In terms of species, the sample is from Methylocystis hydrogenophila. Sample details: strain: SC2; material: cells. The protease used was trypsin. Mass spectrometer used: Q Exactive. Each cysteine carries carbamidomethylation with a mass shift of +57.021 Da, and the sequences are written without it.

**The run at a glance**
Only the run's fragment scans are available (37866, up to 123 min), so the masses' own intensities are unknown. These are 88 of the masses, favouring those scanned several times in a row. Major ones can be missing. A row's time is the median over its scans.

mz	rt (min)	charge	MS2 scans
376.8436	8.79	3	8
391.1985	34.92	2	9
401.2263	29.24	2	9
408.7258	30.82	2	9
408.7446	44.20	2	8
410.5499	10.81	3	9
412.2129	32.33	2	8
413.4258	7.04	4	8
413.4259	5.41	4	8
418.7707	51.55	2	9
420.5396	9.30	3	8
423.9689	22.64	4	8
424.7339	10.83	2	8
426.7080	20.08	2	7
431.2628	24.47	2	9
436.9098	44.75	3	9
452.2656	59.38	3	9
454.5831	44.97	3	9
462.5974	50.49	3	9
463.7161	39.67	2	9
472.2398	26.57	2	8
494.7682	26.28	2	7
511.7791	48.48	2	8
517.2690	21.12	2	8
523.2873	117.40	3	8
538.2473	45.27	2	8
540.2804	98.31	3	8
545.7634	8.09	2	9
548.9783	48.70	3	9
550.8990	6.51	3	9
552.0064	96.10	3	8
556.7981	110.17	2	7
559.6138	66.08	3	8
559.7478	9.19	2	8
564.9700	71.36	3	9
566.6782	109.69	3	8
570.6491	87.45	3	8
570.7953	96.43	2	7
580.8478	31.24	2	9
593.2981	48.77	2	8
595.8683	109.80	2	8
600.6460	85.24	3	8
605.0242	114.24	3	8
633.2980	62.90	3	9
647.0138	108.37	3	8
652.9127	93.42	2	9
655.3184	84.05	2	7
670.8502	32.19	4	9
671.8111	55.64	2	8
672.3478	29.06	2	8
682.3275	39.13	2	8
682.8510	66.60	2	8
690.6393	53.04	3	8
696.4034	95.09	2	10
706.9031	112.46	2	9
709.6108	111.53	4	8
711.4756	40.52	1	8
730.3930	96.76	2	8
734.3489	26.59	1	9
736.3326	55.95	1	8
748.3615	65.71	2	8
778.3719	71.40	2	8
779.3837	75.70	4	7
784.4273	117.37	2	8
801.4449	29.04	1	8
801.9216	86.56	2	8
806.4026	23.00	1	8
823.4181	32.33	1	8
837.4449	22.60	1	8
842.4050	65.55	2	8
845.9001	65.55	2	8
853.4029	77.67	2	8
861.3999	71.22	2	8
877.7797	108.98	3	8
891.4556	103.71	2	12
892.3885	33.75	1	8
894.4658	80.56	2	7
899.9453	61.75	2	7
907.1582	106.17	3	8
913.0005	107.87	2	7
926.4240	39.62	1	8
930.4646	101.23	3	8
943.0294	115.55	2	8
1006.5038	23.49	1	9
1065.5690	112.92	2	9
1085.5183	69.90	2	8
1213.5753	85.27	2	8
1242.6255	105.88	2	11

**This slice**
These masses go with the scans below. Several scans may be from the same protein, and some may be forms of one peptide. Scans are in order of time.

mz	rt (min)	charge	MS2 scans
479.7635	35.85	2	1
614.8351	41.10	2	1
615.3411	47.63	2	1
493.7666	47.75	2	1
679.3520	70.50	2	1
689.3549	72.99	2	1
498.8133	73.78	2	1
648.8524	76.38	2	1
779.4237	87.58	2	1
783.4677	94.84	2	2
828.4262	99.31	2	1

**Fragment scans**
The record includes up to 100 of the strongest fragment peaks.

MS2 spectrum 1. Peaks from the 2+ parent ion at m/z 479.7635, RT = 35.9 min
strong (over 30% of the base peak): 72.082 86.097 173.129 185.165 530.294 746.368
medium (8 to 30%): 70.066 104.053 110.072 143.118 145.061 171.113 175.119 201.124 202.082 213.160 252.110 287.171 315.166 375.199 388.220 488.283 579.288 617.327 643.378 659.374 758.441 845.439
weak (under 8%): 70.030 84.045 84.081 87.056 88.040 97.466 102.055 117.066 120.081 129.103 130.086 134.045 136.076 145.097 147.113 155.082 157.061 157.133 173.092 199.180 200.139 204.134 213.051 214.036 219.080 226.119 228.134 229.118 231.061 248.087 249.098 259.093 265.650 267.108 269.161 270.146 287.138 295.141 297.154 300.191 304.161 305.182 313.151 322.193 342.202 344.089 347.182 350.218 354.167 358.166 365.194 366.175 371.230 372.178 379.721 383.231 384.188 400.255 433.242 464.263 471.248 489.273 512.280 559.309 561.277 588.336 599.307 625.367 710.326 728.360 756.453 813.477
First choice: LVEEIAER
How sure: 99%
Next best: none
Protein: DNA-protecting protein DprA (dprA, A0ABX6EKI3, Methylocystis rosea)
Matched peaks: 72.082 = immonium V, 84.045 = immonium E-H2O, 86.097 = immonium L/I, 102.055 = immonium E, 175.119 = y1, 185.165 = a2, 201.124 = VE-CO internal, 213.160 = b2, 229.118 = VE internal, 259.093 = EE internal, 287.138 = y2-NH3, 304.161 = y2, 342.202 = b3, 354.167 = EEI-H2O internal, 372.178 = EEI internal, 375.199 = y3, 471.248 = b4, 488.283 = y4, 617.327 = y5, 728.360 = y6-H2O, 746.368 = y6, 845.439 = y7
Likely co-fragmented peptide: SGGILPGASAK (2+), giving 145.061 = b2, 147.113 = y1, 202.082 = b3, 305.182 = y3, 315.166 = b4, 433.242 = y5, 530.294 = y6, 643.378 = y7

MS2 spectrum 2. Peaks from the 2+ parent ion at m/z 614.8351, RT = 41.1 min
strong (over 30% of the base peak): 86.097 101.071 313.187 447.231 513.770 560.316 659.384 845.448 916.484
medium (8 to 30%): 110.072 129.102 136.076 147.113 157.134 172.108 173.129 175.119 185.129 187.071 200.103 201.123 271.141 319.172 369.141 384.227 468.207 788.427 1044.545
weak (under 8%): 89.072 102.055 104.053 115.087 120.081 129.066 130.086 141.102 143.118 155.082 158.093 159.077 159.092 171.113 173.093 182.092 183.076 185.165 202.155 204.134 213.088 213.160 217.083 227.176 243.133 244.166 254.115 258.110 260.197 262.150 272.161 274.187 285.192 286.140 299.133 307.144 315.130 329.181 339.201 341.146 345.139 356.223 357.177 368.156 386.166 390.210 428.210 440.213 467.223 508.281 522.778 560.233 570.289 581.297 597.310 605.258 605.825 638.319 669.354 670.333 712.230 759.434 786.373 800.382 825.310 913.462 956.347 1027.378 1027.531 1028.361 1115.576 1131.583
First choice: LAQAGEVLGAGSR
How sure: 99%
Next best: none
Protein: HlyD family efflux transporter periplasmic adaptor subunit (EHO51_17795, A0A3G8MAT1, Methylocystis rosea)
Matched peaks: 86.097 = immonium L/I, 101.071 = immonium Q, 102.055 = immonium E, 129.066 = AG internal, 143.118 = LG-CO internal, 157.134 = a2, 158.093 = y1-NH3, 159.077 = GE-CO internal, 171.113 = LG internal, 172.108 = AQ-CO internal, 175.119 = y1, 185.129 = b2, 185.165 = VL-CO internal, 187.071 = GE internal, 200.103 = AQ internal, 213.160 = VL internal, 258.110 = AGE internal, 262.150 = y2, 271.141 = AQA internal, 285.192 = a3, 286.140 = GEV internal, 313.187 = b3, 319.172 = y3, 357.177 = AGEV internal, 384.227 = b4, 386.166 = QAGE internal, 390.210 = y4, 447.231 = y5, 513.770 = y11-H2O++, 522.778 = y11++, 560.316 = y6, 570.289 = b6, 659.384 = y7, 669.354 = b7, 788.427 = y8, 845.448 = y9, 916.484 = y10, 1044.545 = y11, 1115.576 = y12

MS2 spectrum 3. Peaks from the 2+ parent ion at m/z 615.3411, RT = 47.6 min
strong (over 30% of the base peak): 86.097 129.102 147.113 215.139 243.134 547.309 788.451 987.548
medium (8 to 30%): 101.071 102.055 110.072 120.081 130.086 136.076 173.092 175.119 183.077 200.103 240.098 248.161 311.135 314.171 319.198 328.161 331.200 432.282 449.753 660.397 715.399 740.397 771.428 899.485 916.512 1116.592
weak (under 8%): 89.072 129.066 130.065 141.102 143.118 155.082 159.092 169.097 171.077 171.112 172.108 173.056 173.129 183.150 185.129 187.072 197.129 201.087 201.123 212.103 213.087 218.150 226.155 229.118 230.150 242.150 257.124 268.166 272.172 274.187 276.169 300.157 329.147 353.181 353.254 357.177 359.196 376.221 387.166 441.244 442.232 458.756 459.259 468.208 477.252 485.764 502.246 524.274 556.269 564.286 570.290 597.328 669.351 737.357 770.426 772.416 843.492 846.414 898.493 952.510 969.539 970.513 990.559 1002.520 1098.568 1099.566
First choice: LEAQQIDIATK
How sure: 99%
Next best: none
Protein: HlyD family efflux transporter periplasmic adaptor subunit (EHO51_17795, A0A3G8MAT1, Methylocystis rosea)
Matched peaks: 86.097 = immonium L/I, 101.071 = immonium Q, 102.055 = immonium E, 129.102 = y1-H2O, 130.086 = y1-NH3, 147.113 = y1, 155.082 = AT-H2O internal, 172.108 = AQ-CO internal, 173.092 = AT internal, 183.077 = EA-H2O internal, 185.129 = IA internal, 200.103 = AQ internal, 201.087 = EA internal, 201.123 = ID-CO internal, 215.139 = a2, 229.118 = ID internal, 230.150 = y2-H2O, 242.150 = QI internal, 243.134 = b2, 248.161 = y2, 257.124 = QQ internal, 300.157 = DIA internal, 311.135 = EAQ-H2O internal, 314.171 = b3, 319.198 = y3, 328.161 = AQQ internal, 329.147 = EAQ internal, 357.177 = QID internal, 432.282 = y4, 441.244 = AQQI internal, 442.232 = b4, 449.753 = y8-H2O++, 458.756 = y8++, 459.259 = y8++ isotope, 485.764 = y9-NH3++, 547.309 = y5, 570.290 = b5, 660.397 = y6, 771.428 = y7-NH3, 788.451 = y7, 898.493 = y8-H2O, 899.485 = y8-NH3, 916.512 = y8, 969.539 = y9-H2O, 970.513 = y9-NH3, 987.548 = y9, 1099.566 = y10-NH3, 1116.592 = y10

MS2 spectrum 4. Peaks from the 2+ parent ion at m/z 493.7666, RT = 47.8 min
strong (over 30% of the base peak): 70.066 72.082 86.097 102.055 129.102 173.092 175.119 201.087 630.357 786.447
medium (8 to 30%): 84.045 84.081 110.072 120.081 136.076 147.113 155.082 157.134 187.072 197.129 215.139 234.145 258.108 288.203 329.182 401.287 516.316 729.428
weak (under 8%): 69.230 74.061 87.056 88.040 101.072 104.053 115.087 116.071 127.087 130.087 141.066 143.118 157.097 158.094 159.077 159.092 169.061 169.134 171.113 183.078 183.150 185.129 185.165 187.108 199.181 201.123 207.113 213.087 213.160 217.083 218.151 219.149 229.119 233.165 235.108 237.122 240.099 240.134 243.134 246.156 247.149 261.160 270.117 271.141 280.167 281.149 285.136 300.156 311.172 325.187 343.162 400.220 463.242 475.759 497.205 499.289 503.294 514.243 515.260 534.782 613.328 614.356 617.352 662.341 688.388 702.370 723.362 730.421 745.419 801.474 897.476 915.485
First choice: AEGVNDLIR
How sure: 99%
Next best: none
Protein: DNA-protecting protein DprA (dprA, A0ABX6EKI3, Methylocystis rosea)
Matched peaks: 72.082 = immonium V, 84.045 = immonium E-H2O, 86.097 = immonium L/I, 87.056 = immonium N, 88.040 = immonium D, 102.055 = immonium E, 129.102 = GV-CO internal, 157.097 = GV internal, 158.094 = y1-NH3, 159.077 = EG-CO internal, 169.061 = EG-H2O internal, 173.092 = a2, 175.119 = y1, 183.078 = b2-H2O, 187.072 = EG internal, 201.087 = b2, 201.123 = DL-CO internal, 229.119 = DL internal, 240.099 = b3-H2O, 258.108 = b3, 271.141 = GVN internal, 288.203 = y2, 343.162 = NDL internal, 401.287 = y3, 499.289 = y4-NH3, 516.316 = y4, 613.328 = y5-NH3, 630.357 = y5, 729.428 = y6, 786.447 = y7, 897.476 = y8-H2O, 915.485 = y8

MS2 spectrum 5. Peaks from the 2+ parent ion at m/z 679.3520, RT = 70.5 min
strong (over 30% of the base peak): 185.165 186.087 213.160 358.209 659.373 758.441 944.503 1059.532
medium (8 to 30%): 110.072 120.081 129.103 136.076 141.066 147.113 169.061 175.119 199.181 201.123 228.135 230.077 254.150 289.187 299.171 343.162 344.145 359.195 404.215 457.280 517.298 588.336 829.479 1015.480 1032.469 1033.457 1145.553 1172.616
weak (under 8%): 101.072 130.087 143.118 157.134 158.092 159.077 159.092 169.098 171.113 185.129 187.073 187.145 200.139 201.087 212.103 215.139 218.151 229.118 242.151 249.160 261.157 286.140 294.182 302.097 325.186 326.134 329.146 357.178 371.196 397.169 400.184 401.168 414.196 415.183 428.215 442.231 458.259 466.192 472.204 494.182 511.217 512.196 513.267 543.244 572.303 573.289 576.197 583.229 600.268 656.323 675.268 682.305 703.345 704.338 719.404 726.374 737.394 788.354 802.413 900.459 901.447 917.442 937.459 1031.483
First choice: ANLDDAVAAIDAAK
How sure: 99%
Next best: none
Protein: HlyD family efflux transporter periplasmic adaptor subunit (EHO51_17795, A0A3G8MAT1, Methylocystis rosea)
Matched peaks: 129.103 = y1-H2O, 130.087 = y1-NH3, 143.118 = AV-CO internal, 147.113 = y1, 157.134 = AI-CO internal, 158.092 = a2, 159.077 = DA-CO internal, 169.061 = b2-NH3, 171.113 = AV internal, 185.129 = AI internal, 186.087 = b2, 187.073 = DA internal, 200.139 = y2-H2O, 201.123 = y2-NH3, 218.151 = y2, 228.135 = NL internal, 229.118 = LD internal, 242.151 = AVA internal, 286.140 = DAV internal, 289.187 = y3, 299.171 = b3, 302.097 = DDA internal, 344.145 = LDD internal, 357.178 = DAVA internal, 371.196 = AAID internal, 397.169 = b4-NH3, 401.168 = DDAV internal, 404.215 = y4, 414.196 = b4, 415.183 = LDDA internal, 511.217 = b5-H2O, 512.196 = b5-NH3, 517.298 = y5, 588.336 = y6, 600.268 = b6, 659.373 = y7, 682.305 = b7-NH3, 758.441 = y8, 829.479 = y9, 937.459 = b10-NH3, 944.503 = y10, 1059.532 = y11, 1172.616 = y12
Likely co-fragmented peptide: NDLDYTSNFLR (2+), giving 175.119 = y1, 230.077 = b2, 343.162 = b3, 737.394 = y6, 900.459 = y7, 1015.480 = y8

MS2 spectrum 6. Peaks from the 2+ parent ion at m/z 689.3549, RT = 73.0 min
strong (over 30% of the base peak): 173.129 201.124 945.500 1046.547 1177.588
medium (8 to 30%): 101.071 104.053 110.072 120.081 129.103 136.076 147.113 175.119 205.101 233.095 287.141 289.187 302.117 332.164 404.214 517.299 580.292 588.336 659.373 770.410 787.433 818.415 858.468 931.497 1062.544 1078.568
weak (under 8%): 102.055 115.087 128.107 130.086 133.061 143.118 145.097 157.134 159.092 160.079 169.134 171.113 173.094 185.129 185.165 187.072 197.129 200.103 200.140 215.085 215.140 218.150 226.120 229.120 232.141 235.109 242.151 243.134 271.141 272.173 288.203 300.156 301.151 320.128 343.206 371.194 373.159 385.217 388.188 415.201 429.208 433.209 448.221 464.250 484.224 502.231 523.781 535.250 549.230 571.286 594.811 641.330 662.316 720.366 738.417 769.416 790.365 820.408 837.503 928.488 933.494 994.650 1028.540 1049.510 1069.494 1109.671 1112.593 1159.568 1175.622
First choice: SIMTSAQAALDAAK
How sure: 99%
Next best: none
Protein: HlyD family efflux transporter periplasmic adaptor subunit (EHO51_17795, A0A3G8MAT1, Methylocystis rosea)
Matched peaks: 101.071 = immonium Q, 104.053 = immonium M, 129.103 = y1-H2O, 130.086 = y1-NH3, 147.113 = y1, 157.134 = AL-CO internal, 173.129 = a2, 185.129 = AL internal, 187.072 = DA internal, 200.103 = AQ internal, 200.140 = y2-H2O, 201.124 = b2, 205.101 = MT-CO internal, 215.085 = MT-H2O internal, 218.150 = y2, 229.120 = LD internal, 233.095 = MT internal, 271.141 = AQA internal, 289.187 = y3, 300.156 = ALD internal, 302.117 = MTS-H2O internal, 320.128 = MTS internal, 332.164 = b3, 371.194 = AALD internal, 385.217 = y8-H2O++, 404.214 = y4, 415.201 = b4-H2O, 433.209 = b4, 464.250 = y10-H2O++, 502.231 = b5-H2O, 517.299 = y5, 523.781 = y11++, 580.292 = y12-H2O++, 588.336 = y6, 659.373 = y7, 769.416 = y8-H2O, 770.410 = y8-NH3, 787.433 = y8, 858.468 = y9, 945.500 = y10, 1028.540 = y11-H2O, 1046.547 = y11, 1159.568 = y12-H2O, 1177.588 = y12

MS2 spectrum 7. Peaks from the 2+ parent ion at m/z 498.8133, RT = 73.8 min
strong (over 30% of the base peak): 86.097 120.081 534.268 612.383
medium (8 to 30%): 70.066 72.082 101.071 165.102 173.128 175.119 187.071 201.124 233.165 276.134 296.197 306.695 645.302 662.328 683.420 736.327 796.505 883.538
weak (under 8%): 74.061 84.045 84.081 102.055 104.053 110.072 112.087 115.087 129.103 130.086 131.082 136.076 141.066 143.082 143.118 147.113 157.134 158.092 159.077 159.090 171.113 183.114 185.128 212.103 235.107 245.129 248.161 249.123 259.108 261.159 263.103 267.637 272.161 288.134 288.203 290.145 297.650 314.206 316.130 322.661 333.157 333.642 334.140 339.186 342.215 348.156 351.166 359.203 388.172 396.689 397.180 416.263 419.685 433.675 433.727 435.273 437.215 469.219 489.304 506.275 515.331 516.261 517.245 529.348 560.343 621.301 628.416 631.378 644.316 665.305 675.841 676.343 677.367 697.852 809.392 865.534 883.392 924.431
First choice: LSIAPNLLR
How sure: 99%
Next best: none
Protein: HlyD family efflux transporter periplasmic adaptor subunit (EHO51_17795, A0A3G8MAT1, Methylocystis rosea)
Matched peaks: 70.066 = immonium P, 86.097 = immonium L/I, 112.087 = immonium R-NH3, 157.134 = IA-CO internal, 158.092 = y1-NH3, 173.128 = a2, 175.119 = y1, 183.114 = b2-H2O, 185.128 = IA internal, 201.124 = b2, 212.103 = PN internal, 272.161 = SIA internal, 288.203 = y2, 296.197 = b3-H2O, 306.695 = y5++, 314.206 = b3, 342.215 = y6++, 515.331 = y4, 612.383 = y5, 683.420 = y6, 796.505 = y7, 865.534 = y8-H2O, 883.538 = y8

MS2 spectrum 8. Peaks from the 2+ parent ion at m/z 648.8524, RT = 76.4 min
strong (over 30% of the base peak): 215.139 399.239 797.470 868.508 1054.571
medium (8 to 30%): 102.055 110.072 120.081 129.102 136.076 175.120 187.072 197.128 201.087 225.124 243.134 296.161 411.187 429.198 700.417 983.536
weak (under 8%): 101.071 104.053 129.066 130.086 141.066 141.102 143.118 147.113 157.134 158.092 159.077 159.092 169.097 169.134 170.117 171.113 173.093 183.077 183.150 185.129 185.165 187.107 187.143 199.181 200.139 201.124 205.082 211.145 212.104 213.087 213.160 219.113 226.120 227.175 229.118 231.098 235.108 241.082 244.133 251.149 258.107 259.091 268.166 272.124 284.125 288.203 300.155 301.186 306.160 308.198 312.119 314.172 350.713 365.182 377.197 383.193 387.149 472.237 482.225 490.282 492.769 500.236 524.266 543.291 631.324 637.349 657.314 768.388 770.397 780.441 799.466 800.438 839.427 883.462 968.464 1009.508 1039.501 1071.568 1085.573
First choice: EIADAPPLIAMR
How sure: 99%
Next best: none
Protein: DNA-protecting protein DprA (dprA, A0ABX6EKI3, Methylocystis rosea)
Matched peaks: 102.055 = a1, 104.053 = immonium M, 141.102 = AP-CO internal, 157.134 = IA-CO internal, 158.092 = y1-NH3, 159.077 = AD-CO internal, 169.097 = AP internal, 175.120 = y1, 183.150 = PL-CO internal, 185.129 = IA internal, 187.072 = AD internal, 199.181 = LI-CO internal, 211.145 = PL internal, 215.139 = a2, 225.124 = b2-H2O, 227.175 = LI internal, 243.134 = b2, 258.107 = ADA internal, 284.125 = DAP internal, 296.161 = b3-H2O, 300.155 = IAD internal, 306.160 = y2, 308.198 = PPL internal, 314.172 = b3, 350.713 = y6++, 377.197 = y3, 399.239 = y7++, 411.187 = b4-H2O, 429.198 = b4, 482.225 = b5-H2O, 490.282 = y4, 500.236 = b5, 700.417 = y6, 780.441 = y7-NH3, 797.470 = y7, 868.508 = y8, 983.536 = y9, 1054.571 = y10
Likely co-fragmented peptide: EEAEAMIMFAR (2+), giving 259.091 = b2, 524.266 = y4, 637.349 = y5, 768.388 = y6, 839.427 = y7, 1039.501 = y9

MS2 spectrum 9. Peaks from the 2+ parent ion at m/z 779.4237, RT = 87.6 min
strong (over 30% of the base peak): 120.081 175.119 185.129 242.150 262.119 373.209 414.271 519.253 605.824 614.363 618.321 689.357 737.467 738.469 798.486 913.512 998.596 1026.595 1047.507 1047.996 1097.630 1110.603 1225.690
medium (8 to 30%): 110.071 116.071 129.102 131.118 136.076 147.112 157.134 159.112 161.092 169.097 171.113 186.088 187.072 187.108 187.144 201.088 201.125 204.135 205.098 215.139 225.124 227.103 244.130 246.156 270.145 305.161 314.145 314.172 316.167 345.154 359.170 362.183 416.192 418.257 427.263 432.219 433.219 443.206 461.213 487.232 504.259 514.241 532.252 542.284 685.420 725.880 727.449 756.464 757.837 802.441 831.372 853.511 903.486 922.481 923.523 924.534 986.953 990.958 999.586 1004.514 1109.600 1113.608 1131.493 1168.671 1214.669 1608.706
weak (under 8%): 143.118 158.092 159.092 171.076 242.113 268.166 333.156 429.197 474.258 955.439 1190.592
First choice: FGGAGAALDALPSLAAR
How sure: 99%
Next best: none
Protein: DNA-protecting protein DprA (dprA, A0ABX6EKI3, Methylocystis rosea)
Matched peaks: 120.081 = immonium F, 158.092 = y1-NH3, 175.119 = y1, 186.088 = GGA internal, 205.098 = b2, 246.156 = y2, 262.119 = b3, 305.161 = a4, 333.156 = b4, 433.219 = a6, 443.206 = b6-H2O, 461.213 = b6, 504.259 = a7, 514.241 = b7-H2O, 532.252 = b7, 614.363 = y6, 727.449 = y7, 798.486 = y8, 913.512 = y9, 1026.595 = y10, 1097.630 = y11, 1168.671 = y12, 1225.690 = y13

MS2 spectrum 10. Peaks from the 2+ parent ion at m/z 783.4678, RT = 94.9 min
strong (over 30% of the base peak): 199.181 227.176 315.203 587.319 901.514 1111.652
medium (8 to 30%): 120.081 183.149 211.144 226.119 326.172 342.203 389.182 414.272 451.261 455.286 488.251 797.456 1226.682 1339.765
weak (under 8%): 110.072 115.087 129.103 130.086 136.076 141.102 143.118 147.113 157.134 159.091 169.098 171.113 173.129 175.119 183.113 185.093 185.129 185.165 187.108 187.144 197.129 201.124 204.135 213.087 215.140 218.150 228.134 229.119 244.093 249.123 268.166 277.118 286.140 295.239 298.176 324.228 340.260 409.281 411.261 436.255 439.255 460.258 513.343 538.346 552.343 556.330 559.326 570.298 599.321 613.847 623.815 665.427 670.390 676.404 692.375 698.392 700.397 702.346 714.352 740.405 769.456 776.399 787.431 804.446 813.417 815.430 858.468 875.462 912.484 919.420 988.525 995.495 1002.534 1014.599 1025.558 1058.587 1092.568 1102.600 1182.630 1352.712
First choice: LILDPIPQYVVPAK
How sure: 99%
Next best: none
Protein: HlyD family efflux transporter periplasmic adaptor subunit (EHO51_17795, A0A3G8MAT1, Methylocystis rosea)
Matched peaks: 129.103 = y1-H2O, 130.086 = y1-NH3, 136.076 = immonium Y, 141.102 = PA-CO internal, 147.113 = y1, 169.098 = PA internal, 183.149 = PI-CO internal, 185.093 = DP-CO internal, 197.129 = VP internal, 199.181 = a2, 201.124 = y2-NH3, 211.144 = PI internal, 213.087 = DP internal, 218.150 = y2, 226.119 = PQ internal, 227.176 = b2, 229.119 = LD internal, 268.166 = VPA internal, 298.176 = y3-NH3, 315.203 = y3, 326.172 = LDP internal, 340.260 = b3, 342.203 = ILD internal, 389.182 = PQY internal, 414.272 = y4, 436.255 = PIPQ internal, 439.255 = ILDP internal, 451.261 = y8++, 455.286 = b4, 488.251 = PQYV internal, 513.343 = y5, 552.343 = b5, 556.330 = y10++, 587.319 = PQYVV internal, 599.321 = PIPQY internal, 613.847 = y11++, 665.427 = b6, 670.390 = y12++, 676.404 = y6, 698.392 = PIPQYV internal, 787.431 = y7-NH3, 901.514 = y8, 1014.599 = y9, 1111.652 = y10, 1226.682 = y11, 1339.765 = y12

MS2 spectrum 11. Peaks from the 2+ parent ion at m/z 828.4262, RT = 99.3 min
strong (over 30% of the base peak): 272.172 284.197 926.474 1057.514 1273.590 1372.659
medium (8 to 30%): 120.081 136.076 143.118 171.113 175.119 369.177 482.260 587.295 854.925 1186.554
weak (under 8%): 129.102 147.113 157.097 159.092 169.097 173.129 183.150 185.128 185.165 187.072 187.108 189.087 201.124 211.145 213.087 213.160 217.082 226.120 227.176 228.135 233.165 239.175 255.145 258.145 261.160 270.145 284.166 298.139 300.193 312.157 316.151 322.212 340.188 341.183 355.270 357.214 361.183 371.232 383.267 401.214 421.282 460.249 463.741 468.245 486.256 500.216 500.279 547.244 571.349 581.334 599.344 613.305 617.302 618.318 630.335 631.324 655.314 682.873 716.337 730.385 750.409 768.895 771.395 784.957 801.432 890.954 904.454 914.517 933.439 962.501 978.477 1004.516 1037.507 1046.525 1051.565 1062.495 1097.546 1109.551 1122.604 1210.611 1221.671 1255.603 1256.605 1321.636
First choice: GLIVSEMPIEWEPR
How sure: 99%
Next best: none
Protein: DNA-protecting protein DprA (dprA, A0ABX6EKI3, Methylocystis rosea)
Matched peaks: 143.118 = a2, 159.092 = immonium W, 169.097 = VS-H2O internal, 171.113 = b2, 175.119 = y1, 183.150 = PI-CO internal, 185.165 = IV-CO internal, 187.108 = VS internal, 189.087 = SE-CO internal, 211.145 = PI internal, 213.160 = IV internal, 217.082 = SE internal, 227.176 = LI internal, 255.145 = y2-NH3, 272.172 = y2, 284.197 = b3, 298.139 = VSE-H2O internal, 300.193 = IVS internal, 316.151 = VSE internal, 340.188 = PIE internal, 355.270 = a4, 383.267 = b4, 401.214 = y3, 463.741 = y7++, 571.349 = a6, 581.334 = b6-H2O, 587.295 = y4, 599.344 = b6, 655.314 = PIEWE internal, 716.337 = y5, 730.385 = b7, 926.474 = y7, 1057.514 = y8, 1186.554 = y9, 1273.590 = y10, 1372.659 = y11

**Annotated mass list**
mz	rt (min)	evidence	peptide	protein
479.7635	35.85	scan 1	LVEEIAER	dprA
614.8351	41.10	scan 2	LAQAGEVLGAGSR	HlyD family efflux transporter periplasmic adaptor subunit (A0A3G8MAT1)
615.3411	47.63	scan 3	LEAQQIDIATK	HlyD family efflux transporter periplasmic adaptor subunit (A0A3G8MAT1)
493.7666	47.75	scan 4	AEGVNDLIR	dprA
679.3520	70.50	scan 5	ANLDDAVAAIDAAK	HlyD family efflux transporter periplasmic adaptor subunit (A0A3G8MAT1)
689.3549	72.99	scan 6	SIMTSAQAALDAAK	HlyD family efflux transporter periplasmic adaptor subunit (A0A3G8MAT1)
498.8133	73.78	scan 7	LSIAPNLLR	HlyD family efflux transporter periplasmic adaptor subunit (A0A3G8MAT1)
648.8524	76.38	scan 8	EIADAPPLIAMR	dprA
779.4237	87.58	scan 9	FGGAGAALDALPSLAAR	dprA
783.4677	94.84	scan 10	LILDPIPQYVVPAK	HlyD family efflux transporter periplasmic adaptor subunit (A0A3G8MAT1)
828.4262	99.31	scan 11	GLIVSEMPIEWEPR	dprA

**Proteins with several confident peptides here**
- Scans 1, 4, 8, 9 and 11: 5 peptides of DNA-protecting protein DprA (dprA, A0ABX6EKI3, Methylocystis rosea). These scans cover residues 38-54, 97-108, 189-210 and 265-273 of its 426 residues.
- Scans 2, 3, 5, 6, 7 and 10: 6 peptides of HlyD family efflux transporter periplasmic adaptor subunit (EHO51_17795, A0A3G8MAT1, Methylocystis rosea). These scans cover residues 54-64, 155-182, 209-221, 253-266 and 296-304 of its 338 residues.